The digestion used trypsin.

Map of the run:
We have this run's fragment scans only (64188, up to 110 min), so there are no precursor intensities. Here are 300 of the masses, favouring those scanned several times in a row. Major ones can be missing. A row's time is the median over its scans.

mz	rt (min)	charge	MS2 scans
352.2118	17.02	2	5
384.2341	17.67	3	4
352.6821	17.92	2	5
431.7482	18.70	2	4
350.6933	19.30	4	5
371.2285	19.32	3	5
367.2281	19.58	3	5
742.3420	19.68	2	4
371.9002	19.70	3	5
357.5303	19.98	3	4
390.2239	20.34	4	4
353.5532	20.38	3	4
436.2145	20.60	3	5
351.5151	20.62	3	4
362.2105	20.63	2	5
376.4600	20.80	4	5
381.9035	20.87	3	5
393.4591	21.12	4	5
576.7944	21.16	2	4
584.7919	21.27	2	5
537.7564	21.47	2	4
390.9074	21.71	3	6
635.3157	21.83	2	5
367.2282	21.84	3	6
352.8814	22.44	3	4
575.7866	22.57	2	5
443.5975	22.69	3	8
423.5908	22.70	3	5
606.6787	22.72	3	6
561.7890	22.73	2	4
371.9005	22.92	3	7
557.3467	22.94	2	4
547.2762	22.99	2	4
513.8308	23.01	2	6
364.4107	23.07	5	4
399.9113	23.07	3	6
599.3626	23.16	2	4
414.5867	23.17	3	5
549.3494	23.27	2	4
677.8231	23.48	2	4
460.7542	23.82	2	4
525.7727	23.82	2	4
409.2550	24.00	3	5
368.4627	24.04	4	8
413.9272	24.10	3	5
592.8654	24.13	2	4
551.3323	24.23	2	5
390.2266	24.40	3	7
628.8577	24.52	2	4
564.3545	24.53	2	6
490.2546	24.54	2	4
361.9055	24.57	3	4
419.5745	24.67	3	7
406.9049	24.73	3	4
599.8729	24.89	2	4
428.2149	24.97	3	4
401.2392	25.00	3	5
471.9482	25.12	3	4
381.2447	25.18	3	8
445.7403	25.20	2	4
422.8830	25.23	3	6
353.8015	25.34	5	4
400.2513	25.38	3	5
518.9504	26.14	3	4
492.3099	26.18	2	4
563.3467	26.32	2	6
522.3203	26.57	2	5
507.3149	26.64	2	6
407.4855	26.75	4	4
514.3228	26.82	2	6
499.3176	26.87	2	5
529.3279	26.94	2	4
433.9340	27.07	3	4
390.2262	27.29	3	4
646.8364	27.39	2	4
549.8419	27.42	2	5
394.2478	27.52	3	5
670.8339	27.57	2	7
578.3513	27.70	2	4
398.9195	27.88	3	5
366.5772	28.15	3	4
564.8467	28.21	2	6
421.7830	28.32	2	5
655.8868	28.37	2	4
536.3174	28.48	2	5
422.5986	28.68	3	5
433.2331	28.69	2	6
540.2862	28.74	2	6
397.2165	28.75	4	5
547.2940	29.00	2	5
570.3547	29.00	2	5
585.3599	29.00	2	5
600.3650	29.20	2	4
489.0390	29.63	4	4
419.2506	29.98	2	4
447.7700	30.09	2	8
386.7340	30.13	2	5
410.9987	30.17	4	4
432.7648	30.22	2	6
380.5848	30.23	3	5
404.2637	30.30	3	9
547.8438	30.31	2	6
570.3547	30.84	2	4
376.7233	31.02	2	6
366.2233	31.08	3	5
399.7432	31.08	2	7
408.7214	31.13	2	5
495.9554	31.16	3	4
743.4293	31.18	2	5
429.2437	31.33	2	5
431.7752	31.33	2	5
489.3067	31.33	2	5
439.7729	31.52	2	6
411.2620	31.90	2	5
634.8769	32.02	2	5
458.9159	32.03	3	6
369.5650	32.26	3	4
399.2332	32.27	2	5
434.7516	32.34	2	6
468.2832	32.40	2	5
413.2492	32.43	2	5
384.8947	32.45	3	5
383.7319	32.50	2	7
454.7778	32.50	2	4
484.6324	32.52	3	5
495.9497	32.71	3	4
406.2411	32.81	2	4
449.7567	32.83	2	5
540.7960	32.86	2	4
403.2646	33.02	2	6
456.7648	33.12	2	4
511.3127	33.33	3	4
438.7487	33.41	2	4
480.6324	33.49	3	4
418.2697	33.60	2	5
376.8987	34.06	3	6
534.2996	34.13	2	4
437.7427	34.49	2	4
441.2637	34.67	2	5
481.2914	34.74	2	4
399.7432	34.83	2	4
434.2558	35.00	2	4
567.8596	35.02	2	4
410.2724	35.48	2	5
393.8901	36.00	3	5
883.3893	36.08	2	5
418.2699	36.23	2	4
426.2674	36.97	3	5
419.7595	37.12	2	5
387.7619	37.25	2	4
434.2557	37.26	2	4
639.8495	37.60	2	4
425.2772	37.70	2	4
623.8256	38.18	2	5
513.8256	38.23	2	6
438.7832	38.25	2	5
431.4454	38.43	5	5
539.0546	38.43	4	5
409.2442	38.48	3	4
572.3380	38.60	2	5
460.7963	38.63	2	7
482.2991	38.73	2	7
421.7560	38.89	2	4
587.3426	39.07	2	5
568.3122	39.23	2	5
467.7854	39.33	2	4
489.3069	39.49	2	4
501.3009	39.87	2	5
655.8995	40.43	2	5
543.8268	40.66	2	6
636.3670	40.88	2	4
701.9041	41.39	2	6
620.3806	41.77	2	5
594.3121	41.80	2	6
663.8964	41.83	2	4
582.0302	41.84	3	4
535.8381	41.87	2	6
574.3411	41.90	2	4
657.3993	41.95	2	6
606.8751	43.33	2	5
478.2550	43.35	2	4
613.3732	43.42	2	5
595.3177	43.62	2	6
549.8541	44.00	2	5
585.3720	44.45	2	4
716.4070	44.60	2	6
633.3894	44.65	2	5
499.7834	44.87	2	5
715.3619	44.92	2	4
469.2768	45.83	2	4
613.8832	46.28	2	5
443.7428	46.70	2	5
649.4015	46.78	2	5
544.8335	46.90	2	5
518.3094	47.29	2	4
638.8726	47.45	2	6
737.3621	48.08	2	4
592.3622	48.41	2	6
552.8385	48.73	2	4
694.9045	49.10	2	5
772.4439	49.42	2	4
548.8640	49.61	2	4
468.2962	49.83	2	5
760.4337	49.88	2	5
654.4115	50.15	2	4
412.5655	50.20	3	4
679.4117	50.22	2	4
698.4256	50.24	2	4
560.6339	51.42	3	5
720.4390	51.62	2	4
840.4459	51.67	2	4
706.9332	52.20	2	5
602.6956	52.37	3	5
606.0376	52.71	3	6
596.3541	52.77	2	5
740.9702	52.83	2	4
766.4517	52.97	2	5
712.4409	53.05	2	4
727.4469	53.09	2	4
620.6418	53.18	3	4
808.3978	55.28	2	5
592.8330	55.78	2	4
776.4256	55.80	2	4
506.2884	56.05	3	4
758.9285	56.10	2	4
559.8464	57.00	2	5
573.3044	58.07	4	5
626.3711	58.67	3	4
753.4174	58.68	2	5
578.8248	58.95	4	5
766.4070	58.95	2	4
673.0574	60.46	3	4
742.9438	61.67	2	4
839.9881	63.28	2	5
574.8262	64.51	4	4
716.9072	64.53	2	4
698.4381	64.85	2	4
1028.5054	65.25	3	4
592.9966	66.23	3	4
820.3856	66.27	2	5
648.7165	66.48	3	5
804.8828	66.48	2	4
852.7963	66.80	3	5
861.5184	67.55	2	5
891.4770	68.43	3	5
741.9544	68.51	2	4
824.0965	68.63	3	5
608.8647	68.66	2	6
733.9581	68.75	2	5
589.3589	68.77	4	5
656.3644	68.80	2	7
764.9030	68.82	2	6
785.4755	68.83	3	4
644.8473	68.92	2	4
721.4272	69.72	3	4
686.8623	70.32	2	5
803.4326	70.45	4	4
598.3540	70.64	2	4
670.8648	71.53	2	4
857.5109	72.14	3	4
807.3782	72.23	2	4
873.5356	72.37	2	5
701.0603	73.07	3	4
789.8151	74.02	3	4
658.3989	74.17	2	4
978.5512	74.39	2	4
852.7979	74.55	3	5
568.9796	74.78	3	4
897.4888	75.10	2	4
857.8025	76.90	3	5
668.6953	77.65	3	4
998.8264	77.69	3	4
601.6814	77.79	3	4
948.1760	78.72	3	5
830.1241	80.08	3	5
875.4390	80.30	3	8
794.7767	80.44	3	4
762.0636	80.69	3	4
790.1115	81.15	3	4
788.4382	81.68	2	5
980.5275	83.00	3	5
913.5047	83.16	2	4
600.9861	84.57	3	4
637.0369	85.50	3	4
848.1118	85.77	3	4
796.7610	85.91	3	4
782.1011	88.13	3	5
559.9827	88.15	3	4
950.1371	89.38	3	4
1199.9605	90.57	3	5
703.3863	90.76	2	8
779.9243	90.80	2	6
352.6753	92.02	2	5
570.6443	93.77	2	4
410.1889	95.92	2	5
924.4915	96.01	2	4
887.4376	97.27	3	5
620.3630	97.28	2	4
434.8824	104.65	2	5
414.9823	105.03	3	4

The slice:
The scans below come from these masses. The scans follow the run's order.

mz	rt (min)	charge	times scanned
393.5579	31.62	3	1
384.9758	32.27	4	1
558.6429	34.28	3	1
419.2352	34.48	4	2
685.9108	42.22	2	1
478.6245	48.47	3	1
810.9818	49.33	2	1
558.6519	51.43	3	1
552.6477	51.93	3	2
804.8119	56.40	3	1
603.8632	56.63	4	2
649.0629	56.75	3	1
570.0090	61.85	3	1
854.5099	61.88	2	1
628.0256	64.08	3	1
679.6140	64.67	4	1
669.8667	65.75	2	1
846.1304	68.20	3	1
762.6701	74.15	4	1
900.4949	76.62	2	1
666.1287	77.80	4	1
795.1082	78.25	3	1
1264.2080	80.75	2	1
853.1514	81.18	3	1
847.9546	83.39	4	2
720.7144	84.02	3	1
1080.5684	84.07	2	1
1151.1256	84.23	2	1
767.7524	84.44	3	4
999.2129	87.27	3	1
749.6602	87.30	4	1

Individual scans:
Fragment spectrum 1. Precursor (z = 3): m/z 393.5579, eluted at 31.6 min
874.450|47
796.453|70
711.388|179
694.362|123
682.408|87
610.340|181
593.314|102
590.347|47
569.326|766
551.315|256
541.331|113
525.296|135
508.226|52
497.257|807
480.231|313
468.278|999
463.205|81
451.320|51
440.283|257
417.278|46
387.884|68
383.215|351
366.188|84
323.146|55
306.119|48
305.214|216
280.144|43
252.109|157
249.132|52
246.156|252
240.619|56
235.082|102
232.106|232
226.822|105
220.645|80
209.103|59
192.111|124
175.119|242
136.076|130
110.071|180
Fragment matches: 175.12 is y1, 246.16 is y2, 383.22 is y3, 192.11 is y3++, 497.26 is y4, 249.13 is y4++, 610.34 is y5, 711.39 is y6, 468.28 is b1, 569.33 is b2, 682.41 is b3, 796.45 is b4, 366.19 is y3-NH3, 480.23 is y4-NH3, 240.62 is y4-NH3++, 593.31 is y5-NH3, 694.36 is y6-NH3, 551.32 is b2-H2O, 440.28 is a1, 541.33 is a2, 387.88 is parent-NH3+++, 209.10 is int(HA), 252.11 is int(NH), 323.15 is int(NHA), 110.07 is immonium H, 136.08 is immonium Y, 305.21 is cleaved tag
Potential peptides: {"[TMTpro]-YTINHAR": "99%"}

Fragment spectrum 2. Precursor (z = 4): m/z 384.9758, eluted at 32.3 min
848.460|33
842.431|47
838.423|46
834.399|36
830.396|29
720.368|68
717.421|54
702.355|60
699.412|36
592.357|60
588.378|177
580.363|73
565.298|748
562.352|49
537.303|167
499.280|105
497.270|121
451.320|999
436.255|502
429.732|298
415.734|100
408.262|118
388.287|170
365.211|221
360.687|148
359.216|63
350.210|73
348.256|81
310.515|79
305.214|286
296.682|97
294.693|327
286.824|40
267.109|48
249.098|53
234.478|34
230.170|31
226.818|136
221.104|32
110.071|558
Fragment matches: 451.32 is y1, 580.36 is y2, 436.26 is b1, 592.36 is b2, 296.68 is b2++, 365.21 is b3++, 429.73 is b4++, 286.82 is b4+++, 562.35 is y2-H2O, 408.26 is a1, 249.10 is int(HE-H2O), 267.11 is int(HE), 110.07 is immonium H, 305.21 is cleaved tag
Potential peptides: {"[TMTpro]-MRHEVEK[TMTpro]": "99%"}

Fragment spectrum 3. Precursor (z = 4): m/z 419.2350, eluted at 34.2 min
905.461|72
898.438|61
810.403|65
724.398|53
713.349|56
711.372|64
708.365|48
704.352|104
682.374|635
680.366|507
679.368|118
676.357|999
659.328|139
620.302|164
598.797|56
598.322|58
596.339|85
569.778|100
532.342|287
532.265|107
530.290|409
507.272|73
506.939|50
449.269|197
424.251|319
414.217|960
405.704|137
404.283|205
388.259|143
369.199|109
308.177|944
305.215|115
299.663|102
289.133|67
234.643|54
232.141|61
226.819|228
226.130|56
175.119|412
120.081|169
Fragment matches: 175.12 is y1, 234.64 is y3++, 308.18 is y4++, 414.22 is y6++, 424.25 is b5++, 530.29 is b7++, 226.13 is y3-NH3++, 598.32 is y4-NH3, 299.66 is y4-NH3++, 713.35 is y5-NH3, 810.40 is y6-NH3, 405.70 is y6-NH3++, 569.78 is y9-NH3++, 620.30 is y10-NH3++, 120.08 is immonium F, 305.22 is cleaved tag
Potential peptides: {"[TMTpro]-LTGRDPDFHRR": "90%"}
Likely co-fragmented peptide: [TMTpro]-SGFQYHGR/3 at m/z 419.22, with 232.14 is y2, 369.20 is y3, 449.27 is b2, 532.27 is y4, 596.34 is b3, 724.40 is b4

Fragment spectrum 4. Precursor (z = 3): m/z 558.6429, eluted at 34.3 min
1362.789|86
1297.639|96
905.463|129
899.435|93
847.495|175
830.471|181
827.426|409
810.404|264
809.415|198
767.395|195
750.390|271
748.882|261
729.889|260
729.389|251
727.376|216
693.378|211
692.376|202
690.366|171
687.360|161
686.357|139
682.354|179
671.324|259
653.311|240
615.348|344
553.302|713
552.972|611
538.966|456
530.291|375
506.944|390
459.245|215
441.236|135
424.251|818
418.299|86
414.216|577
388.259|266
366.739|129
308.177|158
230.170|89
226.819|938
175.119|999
Same neutral mass as scan 3, at another charge and at about the same time. The peaks in common include that scan's b5++, b7++, y1, y4++ and y6++.
Fragment matches: 175.12 is y1, 615.35 is y4, 308.18 is y4++, 827.43 is y6, 414.22 is y6++, 418.30 is b1, 366.74 is b4++, 847.50 is b5, 424.25 is b5++, 530.29 is b7++, 809.42 is y6-H2O, 810.40 is y6-NH3, 830.47 is b5-NH3, 552.97 is parent-NH3+++, 441.24 is int(FHR), 653.31 is int(PDFHR), 553.30 is parent-NH3+++ isotope
Potential peptides: {"[TMTpro]-LTGRDPDFHRR": "99%"}

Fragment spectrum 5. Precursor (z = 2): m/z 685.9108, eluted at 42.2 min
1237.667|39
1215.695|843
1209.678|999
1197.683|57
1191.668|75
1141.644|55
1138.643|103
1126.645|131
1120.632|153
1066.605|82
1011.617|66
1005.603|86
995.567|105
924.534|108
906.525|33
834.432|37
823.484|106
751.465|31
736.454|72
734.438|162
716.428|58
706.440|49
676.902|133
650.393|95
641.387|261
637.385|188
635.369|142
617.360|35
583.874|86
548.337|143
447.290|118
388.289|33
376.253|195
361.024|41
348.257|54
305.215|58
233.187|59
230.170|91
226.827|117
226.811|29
Fragment matches: 637.39 is y3, 736.45 is y4, 823.48 is y5, 924.53 is y6, 995.57 is y7, 376.25 is b1, 447.29 is b2, 548.34 is b3, 635.37 is b4, 734.44 is b5, 583.87 is b6++, 641.39 is b7++, 906.53 is y6-H2O, 617.36 is b4-H2O, 716.43 is b5-H2O, 348.26 is a1, 706.44 is a5, 676.90 is parent-H2O++, 305.22 is cleaved tag
Potential peptides: {"[TMTpro]-AATSVK[TMTpro]DA": "99%"}

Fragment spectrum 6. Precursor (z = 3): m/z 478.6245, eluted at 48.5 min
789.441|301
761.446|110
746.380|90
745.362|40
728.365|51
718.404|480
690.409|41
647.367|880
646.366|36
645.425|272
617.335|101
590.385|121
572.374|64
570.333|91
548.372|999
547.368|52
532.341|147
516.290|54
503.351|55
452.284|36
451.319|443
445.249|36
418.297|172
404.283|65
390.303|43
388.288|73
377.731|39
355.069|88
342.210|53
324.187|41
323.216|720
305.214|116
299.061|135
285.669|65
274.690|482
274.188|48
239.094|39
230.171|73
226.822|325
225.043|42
Fragment matches: 451.32 is y1, 548.37 is y2, 274.69 is y2++, 645.43 is y3, 323.22 is y3++, 418.30 is b1, 532.34 is b2, 647.37 is b3, 718.40 is b4, 789.44 is b5, 390.30 is a1, 690.41 is a4, 761.45 is a5, 305.21 is cleaved tag
Potential peptides: {"[TMTpro]-INDAAPPK[TMTpro]": "99%"}

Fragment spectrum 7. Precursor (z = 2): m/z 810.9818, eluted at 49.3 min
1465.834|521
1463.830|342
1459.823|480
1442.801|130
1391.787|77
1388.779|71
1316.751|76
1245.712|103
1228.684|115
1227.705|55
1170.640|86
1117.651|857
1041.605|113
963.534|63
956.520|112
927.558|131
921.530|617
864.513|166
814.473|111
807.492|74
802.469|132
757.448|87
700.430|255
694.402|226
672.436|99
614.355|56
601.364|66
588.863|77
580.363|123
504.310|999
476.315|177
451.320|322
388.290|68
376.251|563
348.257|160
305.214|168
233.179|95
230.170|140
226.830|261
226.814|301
Fragment matches: 451.32 is y1, 580.36 is y2, 694.40 is y3, 807.49 is y4, 864.51 is y5, 921.53 is y6, 1117.65 is y8, 1245.71 is y9, 376.25 is b1, 504.31 is b2, 601.36 is b3, 700.43 is b4, 757.45 is b5, 814.47 is b6, 927.56 is b7, 1041.61 is b8, 1170.64 is b9, 1227.71 is y9-H2O, 1228.68 is y9-NH3, 614.36 is y9-H2O++, 348.26 is a1, 476.32 is a2, 672.44 is a4, 802.47 is parent-NH3++, 305.21 is cleaved tag
Potential peptides: {"[TMTpro]-AQPVGGLNEK[TMTpro]": "99%"}

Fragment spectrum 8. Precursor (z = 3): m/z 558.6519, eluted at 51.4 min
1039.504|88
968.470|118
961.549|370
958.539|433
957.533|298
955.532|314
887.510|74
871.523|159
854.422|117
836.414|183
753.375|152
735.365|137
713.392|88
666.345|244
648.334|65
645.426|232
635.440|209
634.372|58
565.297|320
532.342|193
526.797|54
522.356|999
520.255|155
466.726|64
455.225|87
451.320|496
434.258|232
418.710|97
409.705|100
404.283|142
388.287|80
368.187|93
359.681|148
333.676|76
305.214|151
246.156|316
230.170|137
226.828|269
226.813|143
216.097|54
Fragment matches: 451.32 is y1, 522.36 is y2, 635.44 is y3, 434.26 is b1, 565.30 is b2, 666.35 is b3, 753.38 is b4, 854.42 is b5, 968.47 is b6, 1039.50 is b7, 648.33 is b3-H2O, 735.37 is b4-H2O, 836.41 is b5-H2O, 216.10 is int(TN), 305.21 is cleaved tag
Potential peptides: {"[TMTpro]-EMTSTNAIAK[TMTpro]": "99%"}

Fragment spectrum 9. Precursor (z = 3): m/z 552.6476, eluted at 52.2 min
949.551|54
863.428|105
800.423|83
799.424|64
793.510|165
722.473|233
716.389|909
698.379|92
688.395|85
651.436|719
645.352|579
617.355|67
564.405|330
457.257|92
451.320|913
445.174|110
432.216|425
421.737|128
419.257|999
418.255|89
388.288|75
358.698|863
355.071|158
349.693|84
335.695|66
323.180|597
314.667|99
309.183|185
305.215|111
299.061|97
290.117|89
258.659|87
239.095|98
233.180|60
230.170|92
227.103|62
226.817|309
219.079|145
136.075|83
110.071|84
Fragment matches: 451.32 is y1, 564.41 is y2, 651.44 is y3, 722.47 is y4, 793.51 is y5, 419.26 is b1, 645.35 is b3, 716.39 is b4, 863.43 is b5, 698.38 is b4-H2O, 799.42 is b5-CH4SO, 617.36 is a3, 688.40 is a4, 219.08 is int(AM[Oxidation]), 227.10 is int(PE), 290.12 is int(AM[Oxidation]A), 445.17 is int(PEAM[Oxidation]), 305.22 is cleaved tag
Potential peptides: {"[TMTpro]-NPEAM[Oxidation]AASLK[TMTpro]": "99%"}

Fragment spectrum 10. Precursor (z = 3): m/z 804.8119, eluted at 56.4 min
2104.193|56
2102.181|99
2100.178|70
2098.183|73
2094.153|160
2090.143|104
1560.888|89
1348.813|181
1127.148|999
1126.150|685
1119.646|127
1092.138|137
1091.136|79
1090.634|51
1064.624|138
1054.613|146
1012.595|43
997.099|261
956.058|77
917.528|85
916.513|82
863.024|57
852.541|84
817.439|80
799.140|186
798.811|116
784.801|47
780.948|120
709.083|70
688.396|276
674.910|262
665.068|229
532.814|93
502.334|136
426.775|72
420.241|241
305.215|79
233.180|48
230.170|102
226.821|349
Fragment matches: 502.33 is y4, 688.40 is y6, 817.44 is y7, 916.51 is y8, 1348.81 is y9, 674.91 is y9++, 1560.89 is y11, 780.95 is y11++, 997.10 is y12++, 665.07 is y12+++, 420.24 is b1, 852.54 is b2, 426.78 is b2++, 1064.62 is b4, 532.81 is b4++, 863.02 is b7++, 956.06 is b9++, 1012.60 is b10++, 1054.61 is b11-NH3++, 798.81 is parent-H2O+++, 799.14 is parent-NH3+++, 305.22 is cleaved tag
Potential peptides: {"[TMTpro]-DK[TMTpro]PDK[TMTpro]VEGELTIR": "99%"}

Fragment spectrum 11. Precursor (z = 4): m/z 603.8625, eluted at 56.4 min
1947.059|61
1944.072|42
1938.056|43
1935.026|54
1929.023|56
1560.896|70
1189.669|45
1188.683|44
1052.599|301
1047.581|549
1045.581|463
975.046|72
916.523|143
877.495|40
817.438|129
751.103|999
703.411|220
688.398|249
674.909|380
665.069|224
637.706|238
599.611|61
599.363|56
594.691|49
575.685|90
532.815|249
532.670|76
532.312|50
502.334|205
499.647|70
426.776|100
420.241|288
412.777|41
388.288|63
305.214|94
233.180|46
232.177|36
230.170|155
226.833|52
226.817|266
Same neutral mass as scan 10, at another charge and at about the same time. The peaks in common include that scan's b2++, b4++, y4, y6, y7, y9++, y11 and y12+++.
Fragment matches: 502.33 is y4, 688.40 is y6, 817.44 is y7, 674.91 is y9++, 1560.90 is y11, 665.07 is y12+++, 420.24 is b1, 426.78 is b2++, 532.82 is b4++, 499.65 is b5+++, 532.67 is b6+++, 575.69 is b7+++, 594.69 is b8+++, 637.71 is b9+++, 599.36 is parent-H2O++++, 599.61 is parent-NH3++++, 305.21 is cleaved tag
Potential peptides: {"[TMTpro]-DK[TMTpro]PDK[TMTpro]VEGELTIR": "99%"}

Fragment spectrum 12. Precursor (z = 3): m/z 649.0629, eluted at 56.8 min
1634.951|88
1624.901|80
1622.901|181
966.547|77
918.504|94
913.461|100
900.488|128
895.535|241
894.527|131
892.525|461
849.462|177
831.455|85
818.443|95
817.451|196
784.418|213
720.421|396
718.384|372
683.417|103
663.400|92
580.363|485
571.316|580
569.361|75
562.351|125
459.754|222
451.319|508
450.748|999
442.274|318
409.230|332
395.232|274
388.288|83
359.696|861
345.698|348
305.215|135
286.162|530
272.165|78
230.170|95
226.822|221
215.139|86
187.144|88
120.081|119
Fragment matches: 451.32 is y1, 580.36 is y2, 966.55 is y6, 569.36 is b5++, 683.42 is b7++, 562.35 is y2-H2O, 305.22 is cleaved tag
Potential peptides: {"[TMTpro]-EK[TMTpro]ISALDEK[TMTpro]": "90%"}
Likely co-fragmented peptide: [TMTpro]-HEFVTLEGM[Oxidation]EK[TMTpro]/3 at m/z 648.68, with 571.32 is b2, 718.38 is b3, 784.42 is y4, 817.45 is b4, 913.46 is y5, 918.50 is b5

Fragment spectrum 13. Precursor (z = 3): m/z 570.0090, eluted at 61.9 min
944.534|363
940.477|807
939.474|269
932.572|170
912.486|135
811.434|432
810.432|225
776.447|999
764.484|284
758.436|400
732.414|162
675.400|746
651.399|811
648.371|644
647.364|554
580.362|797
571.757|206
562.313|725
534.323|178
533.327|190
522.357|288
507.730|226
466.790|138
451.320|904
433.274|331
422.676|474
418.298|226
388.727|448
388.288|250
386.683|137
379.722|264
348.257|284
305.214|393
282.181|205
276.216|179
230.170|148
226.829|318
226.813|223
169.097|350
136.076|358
Fragment matches: 451.32 is y1, 580.36 is y2, 651.40 is y3, 764.48 is y4, 932.57 is y6, 466.79 is y6++, 433.27 is b1, 562.31 is b2, 675.40 is b3, 776.45 is b4, 944.53 is b6, 758.44 is b4-H2O, 534.32 is a2, 169.10 is int(PA), 282.18 is int(PAL), 305.21 is cleaved tag
Potential peptides: {"[TMTpro]-QELTPALAEK[TMTpro]": "99%"}

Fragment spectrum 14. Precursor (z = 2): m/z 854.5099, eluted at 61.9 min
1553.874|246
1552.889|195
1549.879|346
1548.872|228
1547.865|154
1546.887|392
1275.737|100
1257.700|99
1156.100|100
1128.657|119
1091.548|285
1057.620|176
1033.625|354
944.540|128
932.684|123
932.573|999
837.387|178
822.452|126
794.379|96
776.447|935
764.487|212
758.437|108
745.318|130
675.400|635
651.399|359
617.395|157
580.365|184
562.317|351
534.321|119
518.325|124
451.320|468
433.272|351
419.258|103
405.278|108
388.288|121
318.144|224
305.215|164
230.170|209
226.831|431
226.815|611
The same neutral mass as scan 13, at another charge and at about the same time. Recurring here: that scan's b3, b4, b6, y1, y2, y3, y4 and y6.
Fragment matches: 451.32 is y1, 580.37 is y2, 651.40 is y3, 764.49 is y4, 932.57 is y6, 1033.63 is y7, 1275.74 is y9, 433.27 is b1, 562.32 is b2, 675.40 is b3, 776.45 is b4, 944.54 is b6, 1057.62 is b7, 1128.66 is b8, 1257.70 is b9, 758.44 is b4-H2O, 405.28 is a1, 534.32 is a2, 305.22 is cleaved tag
Potential peptides: {"[TMTpro]-QELTPALAEK[TMTpro]": "99%"}

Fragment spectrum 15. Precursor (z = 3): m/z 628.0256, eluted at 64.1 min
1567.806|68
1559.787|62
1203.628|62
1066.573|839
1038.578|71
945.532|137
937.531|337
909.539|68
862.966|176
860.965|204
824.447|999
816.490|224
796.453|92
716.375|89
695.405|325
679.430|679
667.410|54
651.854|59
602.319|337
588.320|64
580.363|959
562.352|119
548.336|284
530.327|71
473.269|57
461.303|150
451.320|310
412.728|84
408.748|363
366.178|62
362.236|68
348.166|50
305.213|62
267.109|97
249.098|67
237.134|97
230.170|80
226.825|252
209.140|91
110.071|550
Fragment matches: 451.32 is y1, 580.36 is y2, 679.43 is y3, 816.49 is y4, 408.75 is y4++, 945.53 is y5, 473.27 is y5++, 362.24 is b1, 461.30 is b2, 548.34 is b3, 695.41 is b4, 824.45 is b5, 937.53 is b6, 1066.57 is b7, 1203.63 is b8, 602.32 is b8++, 651.85 is b9++, 716.38 is b10++, 562.35 is y2-H2O, 530.33 is b3-H2O, 667.41 is a4, 796.45 is a5, 909.54 is a6, 1038.58 is a7, 209.14 is int(HV-CO), 237.13 is int(HV), 249.10 is int(EH-H2O), 267.11 is int(EH), 348.17 is int(EHV-H2O), 366.18 is int(EHV), 110.07 is immonium H, 305.21 is cleaved tag
Potential peptides: {"[TMTpro]-GVSFEIEHVEK[TMTpro]": "99%"}

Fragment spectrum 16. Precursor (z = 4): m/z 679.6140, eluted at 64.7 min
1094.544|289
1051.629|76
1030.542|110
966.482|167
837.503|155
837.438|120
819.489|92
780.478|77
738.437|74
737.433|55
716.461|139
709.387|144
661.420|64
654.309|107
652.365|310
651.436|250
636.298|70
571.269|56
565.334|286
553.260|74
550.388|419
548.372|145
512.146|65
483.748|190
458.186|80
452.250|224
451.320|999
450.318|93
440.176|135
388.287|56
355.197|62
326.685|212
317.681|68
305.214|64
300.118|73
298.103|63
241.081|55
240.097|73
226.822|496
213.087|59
Fragment matches: 451.32 is y1, 550.39 is y2, 651.44 is y3, 780.48 is y4, 837.50 is y5, 1051.63 is y7, 452.25 is b1, 565.33 is b2, 652.37 is b3, 709.39 is b4, 837.44 is b5, 966.48 is b6, 1094.54 is b7, 819.49 is y5-H2O, 1030.54 is b7-CH4SO, 213.09 is int(PD), 300.12 is int(PDS), 458.19 is int(PDSGT), 571.27 is int(PDSGTI), 305.21 is cleaved tag
Potential peptides: {"[TMTpro]-M[Oxidation]ISGQEQPDSGTITLGETVK[TMTpro]": "99%"}

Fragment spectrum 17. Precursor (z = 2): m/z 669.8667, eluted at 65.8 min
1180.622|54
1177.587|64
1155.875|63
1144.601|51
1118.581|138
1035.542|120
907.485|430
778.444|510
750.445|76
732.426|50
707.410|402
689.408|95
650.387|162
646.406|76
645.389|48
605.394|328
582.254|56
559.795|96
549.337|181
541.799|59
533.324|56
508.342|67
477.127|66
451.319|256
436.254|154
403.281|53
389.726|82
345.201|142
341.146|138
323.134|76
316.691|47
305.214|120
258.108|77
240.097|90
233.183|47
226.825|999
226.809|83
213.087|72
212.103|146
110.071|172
Fragment matches: 436.25 is b1, 549.34 is b2, 650.39 is b3, 707.41 is b4, 778.44 is b5, 907.49 is b6, 1035.54 is b7, 1118.58 is b8-H2O, 750.45 is a5, 240.10 is int(GAE-H2O), 258.11 is int(GAE), 305.21 is cleaved tag
Potential peptides: {"[TMTpro]-MITGAEQTIA": "99%"}

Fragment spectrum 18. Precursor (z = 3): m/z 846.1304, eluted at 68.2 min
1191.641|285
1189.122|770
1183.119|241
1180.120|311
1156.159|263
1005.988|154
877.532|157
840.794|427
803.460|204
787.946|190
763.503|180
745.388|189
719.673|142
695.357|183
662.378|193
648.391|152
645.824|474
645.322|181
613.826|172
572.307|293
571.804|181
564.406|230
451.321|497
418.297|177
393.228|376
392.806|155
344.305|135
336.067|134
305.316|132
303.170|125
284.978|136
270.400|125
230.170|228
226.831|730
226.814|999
Fragment matches: 451.32 is y1, 564.41 is y2, 763.50 is y4, 418.30 is b1, 648.39 is b3, 393.23 is b4++, 571.80 is b7++, 645.32 is b8++, 572.31 is b7++ isotope, 645.82 is b8++ isotope
Potential peptides: {"[TMTpro]-IETHLEDM[Oxidation]VAQANAQLK[TMTpro] at M+1": "99%"}

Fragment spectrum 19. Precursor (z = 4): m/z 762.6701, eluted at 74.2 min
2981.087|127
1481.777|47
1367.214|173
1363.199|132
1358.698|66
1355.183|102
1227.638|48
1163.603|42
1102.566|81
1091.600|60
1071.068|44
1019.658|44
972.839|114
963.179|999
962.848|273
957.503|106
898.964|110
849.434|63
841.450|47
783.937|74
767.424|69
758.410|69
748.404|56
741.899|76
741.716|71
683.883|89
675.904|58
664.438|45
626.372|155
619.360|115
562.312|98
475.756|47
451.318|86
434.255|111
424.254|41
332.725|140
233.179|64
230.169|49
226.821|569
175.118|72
Fragment matches: 175.12 is y1, 664.44 is y3, 332.73 is y3++, 1019.66 is y6, 626.37 is y8++, 683.88 is y9++, 1481.78 is y10, 849.43 is y12++, 767.42 is y15+++, 434.26 is b1, 562.31 is b2, 619.36 is b5++, 675.90 is b6++, 783.94 is b8++, 841.45 is b9++, 898.96 is b10++, 758.41 is parent-NH3++++
Potential peptides: {"[TMTpro]-EQWGK[TMTpro]LTDDDMTIIEGK[TMTpro]R": "99%"}

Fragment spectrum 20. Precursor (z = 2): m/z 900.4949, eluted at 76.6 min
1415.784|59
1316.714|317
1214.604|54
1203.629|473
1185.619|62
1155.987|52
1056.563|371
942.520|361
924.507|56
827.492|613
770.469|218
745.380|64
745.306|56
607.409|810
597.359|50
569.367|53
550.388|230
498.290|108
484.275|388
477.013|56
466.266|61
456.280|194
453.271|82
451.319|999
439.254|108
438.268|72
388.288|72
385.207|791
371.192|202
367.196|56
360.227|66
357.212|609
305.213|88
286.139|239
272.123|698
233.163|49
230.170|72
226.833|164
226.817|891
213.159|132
Fragment matches: 451.32 is y1, 550.39 is y2, 607.41 is y3, 770.47 is y4, 827.49 is y5, 942.52 is y6, 1056.56 is y7, 1203.63 is y8, 1316.71 is y9, 1415.78 is y10, 272.12 is b3, 385.21 is b4, 484.28 is b5, 597.36 is b6, 924.51 is y6-H2O, 1185.62 is y8-H2O, 367.20 is b4-H2O, 466.27 is b5-H2O, 357.21 is a4, 456.28 is a5, 569.37 is a6, 213.16 is int(IV), 286.14 is int(GDI), 360.23 is int(VIF), 305.21 is cleaved tag
Potential peptides: {"VGDIVIFNDGYGVK[TMTpro]": "99%"}

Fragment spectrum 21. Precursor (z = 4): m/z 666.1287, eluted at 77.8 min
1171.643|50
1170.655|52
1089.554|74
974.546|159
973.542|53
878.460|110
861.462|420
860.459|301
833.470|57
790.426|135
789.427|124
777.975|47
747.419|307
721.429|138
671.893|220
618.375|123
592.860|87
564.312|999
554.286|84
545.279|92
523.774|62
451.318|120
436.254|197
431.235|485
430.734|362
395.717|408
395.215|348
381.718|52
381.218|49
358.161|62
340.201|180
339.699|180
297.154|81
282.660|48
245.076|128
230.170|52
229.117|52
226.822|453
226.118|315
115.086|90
Fragment matches: 451.32 is y1, 592.86 is y5++, 671.89 is y7++, 721.43 is y8++, 777.98 is y9++, 618.38 is b3, 747.42 is b4, 878.46 is b5, 860.46 is b5-H2O, 1089.55 is b7-H2O
Potential peptides: {"[TMTpro]-ALEEMQTIVGTGEDK[TMTpro]K[TMTpro]": "99%"}

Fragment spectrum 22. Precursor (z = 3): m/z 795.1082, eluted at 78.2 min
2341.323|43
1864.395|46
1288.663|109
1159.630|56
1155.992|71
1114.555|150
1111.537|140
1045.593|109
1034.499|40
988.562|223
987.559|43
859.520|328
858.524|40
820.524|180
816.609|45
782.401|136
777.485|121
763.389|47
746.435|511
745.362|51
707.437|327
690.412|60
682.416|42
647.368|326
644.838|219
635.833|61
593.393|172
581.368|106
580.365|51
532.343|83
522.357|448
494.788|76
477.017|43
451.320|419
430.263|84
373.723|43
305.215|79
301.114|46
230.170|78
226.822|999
Fragment matches: 451.32 is y1, 522.36 is y2, 593.39 is y3, 707.44 is y4, 820.52 is y5, 532.34 is b2, 647.37 is b3, 746.44 is b4, 859.52 is b5, 988.56 is b6, 1045.59 is b7, 1159.63 is b8, 1288.66 is b9, 690.41 is y4-NH3, 301.11 is int(EGN), 305.22 is cleaved tag
Potential peptides: {"[TMTpro]-NIDVLEGNEQFINAAK[TMTpro]": "99%"}

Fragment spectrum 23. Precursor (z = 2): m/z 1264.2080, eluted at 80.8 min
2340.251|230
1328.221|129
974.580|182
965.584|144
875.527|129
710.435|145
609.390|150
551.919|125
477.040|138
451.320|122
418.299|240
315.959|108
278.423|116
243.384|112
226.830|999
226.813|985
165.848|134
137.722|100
Fragment matches: 451.32 is y1, 609.39 is y3, 710.44 is y4, 965.58 is y7, 418.30 is b1, 875.53 is b6, 974.58 is b7
Potential peptides: {"[TMTpro]-IADGTIVTSDVADAAITSAK[TMTpro]": "90%"}

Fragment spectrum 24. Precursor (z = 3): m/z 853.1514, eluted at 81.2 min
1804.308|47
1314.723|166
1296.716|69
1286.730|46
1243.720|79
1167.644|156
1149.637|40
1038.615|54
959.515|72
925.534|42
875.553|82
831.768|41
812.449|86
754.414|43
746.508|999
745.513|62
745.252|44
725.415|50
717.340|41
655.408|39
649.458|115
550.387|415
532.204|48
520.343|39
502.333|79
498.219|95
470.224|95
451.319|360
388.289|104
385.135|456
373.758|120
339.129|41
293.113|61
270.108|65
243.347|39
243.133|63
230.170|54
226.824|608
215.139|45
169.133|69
Fragment matches: 451.32 is y1, 550.39 is y2, 649.46 is y3, 746.51 is y4, 373.76 is y4++, 1243.72 is y9, 243.13 is b2, 875.55 is b5, 1038.62 is b6, 1314.72 is b8, 1149.64 is b7-H2O, 1296.72 is b8-H2O, 215.14 is a2, 1286.73 is a8, 270.11 is int(PGD), 293.11 is int(YE), 385.14 is int(PGDD), 498.22 is int(PGDDI), 502.33 is int(SK[TMTpro]-H2O), 520.34 is int(SK[TMTpro]), 725.42 is int(K[TMTpro]YE), 812.45 is int(SK[TMTpro]YE)
Potential peptides: {"ELLSK[TMTpro]YEFPGDDIPVVK[TMTpro]": "99%"}

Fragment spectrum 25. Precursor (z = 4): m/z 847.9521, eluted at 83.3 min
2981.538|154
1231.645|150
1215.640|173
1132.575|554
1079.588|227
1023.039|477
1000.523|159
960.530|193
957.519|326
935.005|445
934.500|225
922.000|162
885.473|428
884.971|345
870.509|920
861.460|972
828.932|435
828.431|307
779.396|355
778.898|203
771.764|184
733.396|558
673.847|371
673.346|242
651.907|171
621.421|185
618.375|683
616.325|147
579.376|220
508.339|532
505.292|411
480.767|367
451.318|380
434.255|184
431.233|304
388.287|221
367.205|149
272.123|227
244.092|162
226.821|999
Fragment matches: 451.32 is y1, 579.38 is y2, 870.51 is y5, 651.91 is y6++, 922.00 is y10++, 957.52 is y11++, 1023.04 is y12++, 1079.59 is y13++, 434.26 is b1, 505.29 is b2, 618.38 is b3, 733.40 is b4, 861.46 is b5, 960.53 is b6, 1132.58 is b8, 1231.65 is b9, 1000.52 is b7-NH3, 244.09 is int(DQ), 272.12 is int(VGD)
Potential peptides: {"[TMTpro]-EALDQVGDVLMADDFYK[TMTpro]PGHQK[TMTpro]": "99%"}

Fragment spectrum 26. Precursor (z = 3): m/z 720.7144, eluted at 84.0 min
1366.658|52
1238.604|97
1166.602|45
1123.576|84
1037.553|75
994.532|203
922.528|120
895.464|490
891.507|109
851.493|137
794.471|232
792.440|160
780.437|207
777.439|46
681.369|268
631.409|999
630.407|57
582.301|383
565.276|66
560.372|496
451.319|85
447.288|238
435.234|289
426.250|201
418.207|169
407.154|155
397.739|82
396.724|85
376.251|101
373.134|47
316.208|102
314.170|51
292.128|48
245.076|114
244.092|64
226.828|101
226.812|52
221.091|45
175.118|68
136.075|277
Fragment matches: 175.12 is y1, 435.23 is y3, 582.30 is y4, 681.37 is y5, 780.44 is y6, 895.46 is y7, 994.53 is y8, 1123.58 is y9, 1238.60 is y10, 1366.66 is y12, 376.25 is b1, 447.29 is b2, 560.37 is b3, 631.41 is b4, 794.47 is b5, 851.49 is b6, 922.53 is b7, 1037.55 is b8, 1166.60 is b9, 418.21 is y3-NH3, 565.28 is y4-NH3, 221.09 is int(YG), 244.09 is int(GAD), 245.08 is int(DE), 292.13 is int(AYG), 314.17 is int(VDV), 373.13 is int(GADE), 407.15 is int(YGAD), 136.08 is immonium Y
Potential peptides: {"[TMTpro]-AAIAYGADEVDVVFPYR": "99%"}

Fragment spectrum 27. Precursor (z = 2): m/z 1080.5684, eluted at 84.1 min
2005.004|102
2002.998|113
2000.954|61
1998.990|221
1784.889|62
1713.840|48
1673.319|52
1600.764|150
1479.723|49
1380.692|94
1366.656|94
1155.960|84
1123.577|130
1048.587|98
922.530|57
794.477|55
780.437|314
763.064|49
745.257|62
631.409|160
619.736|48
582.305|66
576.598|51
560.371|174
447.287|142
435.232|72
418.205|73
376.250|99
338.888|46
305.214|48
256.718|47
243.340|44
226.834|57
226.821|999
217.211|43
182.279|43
The same neutral mass as scan 26, at another charge and at about the same time. The peaks in common include scan 26's b4, b5, b7, y3, y4, y6, y9 and y12.
Fragment matches: 435.23 is y3, 582.31 is y4, 780.44 is y6, 1123.58 is y9, 1366.66 is y12, 1600.76 is y14, 1713.84 is y15, 1784.89 is y16, 376.25 is b1, 447.29 is b2, 560.37 is b3, 631.41 is b4, 794.48 is b5, 922.53 is b7, 1380.69 is b11, 418.21 is y3-NH3, 305.21 is cleaved tag
Potential peptides: {"[TMTpro]-AAIAYGADEVDVVFPYR": "99%"}

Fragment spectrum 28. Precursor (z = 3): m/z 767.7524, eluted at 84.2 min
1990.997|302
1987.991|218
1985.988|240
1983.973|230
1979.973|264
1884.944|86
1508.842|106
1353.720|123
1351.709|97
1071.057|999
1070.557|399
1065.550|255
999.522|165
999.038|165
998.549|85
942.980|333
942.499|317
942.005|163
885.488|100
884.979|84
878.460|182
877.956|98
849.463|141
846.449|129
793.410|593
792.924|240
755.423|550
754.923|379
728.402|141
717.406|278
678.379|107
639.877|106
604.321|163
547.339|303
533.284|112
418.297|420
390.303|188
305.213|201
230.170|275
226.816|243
Fragment matches: 533.28 is y4, 604.32 is y5, 717.41 is y6, 846.45 is y7, 639.88 is y8++, 1508.84 is y10, 754.92 is y10++, 877.96 is y12++, 418.30 is b1, 547.34 is b2, 678.38 is b3, 793.41 is b4, 728.40 is b7++, 792.92 is b8++, 849.46 is b9++, 884.98 is b10++, 942.01 is b11++, 998.55 is b12++, 390.30 is a1, 305.21 is cleaved tag, 755.42 is y10++ isotope, 878.46 is y12++ isotope, 885.49 is b10++ isotope, 942.50 is b11++ isotope
Potential peptides: {"[TMTpro]-IEMDTEK[TMTpro]ELANLMR": "99%"}

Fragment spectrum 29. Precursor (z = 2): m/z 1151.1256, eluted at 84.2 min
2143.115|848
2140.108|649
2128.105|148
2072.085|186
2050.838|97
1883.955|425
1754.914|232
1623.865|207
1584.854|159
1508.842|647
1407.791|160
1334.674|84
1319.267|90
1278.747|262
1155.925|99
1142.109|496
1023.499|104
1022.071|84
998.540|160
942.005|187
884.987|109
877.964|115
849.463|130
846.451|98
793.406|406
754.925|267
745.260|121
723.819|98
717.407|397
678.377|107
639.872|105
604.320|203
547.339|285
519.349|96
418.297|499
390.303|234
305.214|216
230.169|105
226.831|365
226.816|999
The same neutral mass as scan 28, at another charge and at about the same time. The peaks in common include scan 28's b12++, y5, y6, y7, y8++, y10, y10++ and y12++.
Fragment matches: 604.32 is y5, 717.41 is y6, 846.45 is y7, 1278.75 is y8, 639.87 is y8++, 1407.79 is y9, 1508.84 is y10, 754.93 is y10++, 1623.87 is y11, 1754.91 is y12, 877.96 is y12++, 1883.96 is y13, 418.30 is b1, 547.34 is b2, 678.38 is b3, 793.41 is b4, 1023.50 is b6, 1584.85 is b8, 849.46 is b9++, 884.99 is b10++, 942.01 is b11++, 998.54 is b12++, 390.30 is a1, 519.35 is a2, 1142.11 is parent-H2O++, 305.21 is cleaved tag
Potential peptides: {"[TMTpro]-IEMDTEK[TMTpro]ELANLMR": "99%"}

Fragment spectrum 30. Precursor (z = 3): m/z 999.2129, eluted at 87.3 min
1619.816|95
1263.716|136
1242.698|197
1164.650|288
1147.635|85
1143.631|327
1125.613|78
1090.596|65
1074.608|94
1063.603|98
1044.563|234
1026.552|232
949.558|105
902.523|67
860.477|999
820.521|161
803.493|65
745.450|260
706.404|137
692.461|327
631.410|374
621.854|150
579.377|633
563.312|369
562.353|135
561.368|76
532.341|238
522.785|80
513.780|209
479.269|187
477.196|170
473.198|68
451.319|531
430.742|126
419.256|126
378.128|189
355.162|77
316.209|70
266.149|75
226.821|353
Fragment matches: 451.32 is y1, 579.38 is y2, 692.46 is y3, 820.52 is y4, 949.56 is y5, 1063.60 is y6, 1164.65 is y7, 1263.72 is y8, 419.26 is b1, 532.34 is b2, 631.41 is b3, 745.45 is b4, 860.48 is b5, 1044.56 is b7, 1143.63 is b8, 1242.70 is b9, 1619.82 is b12, 561.37 is y2-H2O, 562.35 is y2-NH3, 803.49 is y4-NH3, 1147.64 is y7-NH3, 1026.55 is b7-H2O, 1125.61 is b8-H2O, 378.13 is int(FDD), 473.20 is int(TNEQ), 477.20 is int(VFDD)
Potential peptides: {"[TMTpro]-NIVNDPSVVFDDIVTNEQIQK[TMTpro]": "99%"}

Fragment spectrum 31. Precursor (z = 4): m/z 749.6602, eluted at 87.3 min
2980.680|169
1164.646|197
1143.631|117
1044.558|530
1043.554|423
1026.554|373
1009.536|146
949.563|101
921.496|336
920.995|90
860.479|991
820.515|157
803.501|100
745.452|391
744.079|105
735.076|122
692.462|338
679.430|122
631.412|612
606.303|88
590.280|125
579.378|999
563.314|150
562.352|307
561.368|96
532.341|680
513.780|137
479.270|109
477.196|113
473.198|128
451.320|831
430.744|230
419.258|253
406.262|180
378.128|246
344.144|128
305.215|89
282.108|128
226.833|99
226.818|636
Same neutral mass as scan 30, in a different charge state and at about the same time. Shared peaks include scan 30's b7, b8, y1, y2, y3, y4, y5 and y7.
Fragment matches: 451.32 is y1, 579.38 is y2, 692.46 is y3, 820.52 is y4, 949.56 is y5, 1164.65 is y7, 419.26 is b1, 532.34 is b2, 631.41 is b3, 745.45 is b4, 860.48 is b5, 1044.56 is b7, 1143.63 is b8, 561.37 is y2-H2O, 562.35 is y2-NH3, 803.50 is y4-NH3, 1026.55 is b7-H2O, 344.14 is int(DDI), 378.13 is int(FDD), 473.20 is int(TNEQ), 477.20 is int(VFDD), 305.22 is cleaved tag
Potential peptides: {"[TMTpro]-NIVNDPSVVFDDIVTNEQIQK[TMTpro]": "99%"}

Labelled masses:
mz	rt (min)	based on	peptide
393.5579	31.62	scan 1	[TMTpro]-YTINHAR
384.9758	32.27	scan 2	[TMTpro]-MRHEVEK[TMTpro]
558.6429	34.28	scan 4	[TMTpro]-LTGRDPDFHRR
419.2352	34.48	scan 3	[TMTpro]-LTGRDPDFHRR
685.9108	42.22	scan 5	[TMTpro]-AATSVK[TMTpro]DA
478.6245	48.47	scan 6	[TMTpro]-INDAAPPK[TMTpro]
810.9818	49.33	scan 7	[TMTpro]-AQPVGGLNEK[TMTpro]
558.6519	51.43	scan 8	[TMTpro]-EMTSTNAIAK[TMTpro]
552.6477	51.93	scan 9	[TMTpro]-NPEAM[Oxidation]AASLK[TMTpro]
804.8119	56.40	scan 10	[TMTpro]-DK[TMTpro]PDK[TMTpro]VEGELTIR
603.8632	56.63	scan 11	[TMTpro]-DK[TMTpro]PDK[TMTpro]VEGELTIR
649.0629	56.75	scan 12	[TMTpro]-EK[TMTpro]ISALDEK[TMTpro]
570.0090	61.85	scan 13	[TMTpro]-QELTPALAEK[TMTpro]
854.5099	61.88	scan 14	[TMTpro]-QELTPALAEK[TMTpro]
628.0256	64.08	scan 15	[TMTpro]-GVSFEIEHVEK[TMTpro]
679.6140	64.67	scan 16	[TMTpro]-M[Oxidation]ISGQEQPDSGTITLGETVK[TMTpro]
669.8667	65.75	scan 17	[TMTpro]-MITGAEQTIA
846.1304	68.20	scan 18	[TMTpro]-IETHLEDM[Oxidation]VAQANAQLK[TMTpro] at M+1
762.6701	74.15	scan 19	[TMTpro]-EQWGK[TMTpro]LTDDDMTIIEGK[TMTpro]R
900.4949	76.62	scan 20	VGDIVIFNDGYGVK[TMTpro]
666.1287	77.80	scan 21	[TMTpro]-ALEEMQTIVGTGEDK[TMTpro]K[TMTpro]
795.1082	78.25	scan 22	[TMTpro]-NIDVLEGNEQFINAAK[TMTpro]
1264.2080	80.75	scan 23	[TMTpro]-IADGTIVTSDVADAAITSAK[TMTpro]
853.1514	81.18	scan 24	ELLSK[TMTpro]YEFPGDDIPVVK[TMTpro]
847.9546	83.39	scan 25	[TMTpro]-EALDQVGDVLMADDFYK[TMTpro]PGHQK[TMTpro]
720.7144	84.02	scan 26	[TMTpro]-AAIAYGADEVDVVFPYR
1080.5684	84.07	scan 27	[TMTpro]-AAIAYGADEVDVVFPYR
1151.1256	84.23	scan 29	[TMTpro]-IEMDTEK[TMTpro]ELANLMR
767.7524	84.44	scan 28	[TMTpro]-IEMDTEK[TMTpro]ELANLMR
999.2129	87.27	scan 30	[TMTpro]-NIVNDPSVVFDDIVTNEQIQK[TMTpro]
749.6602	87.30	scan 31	[TMTpro]-NIVNDPSVVFDDIVTNEQIQK[TMTpro]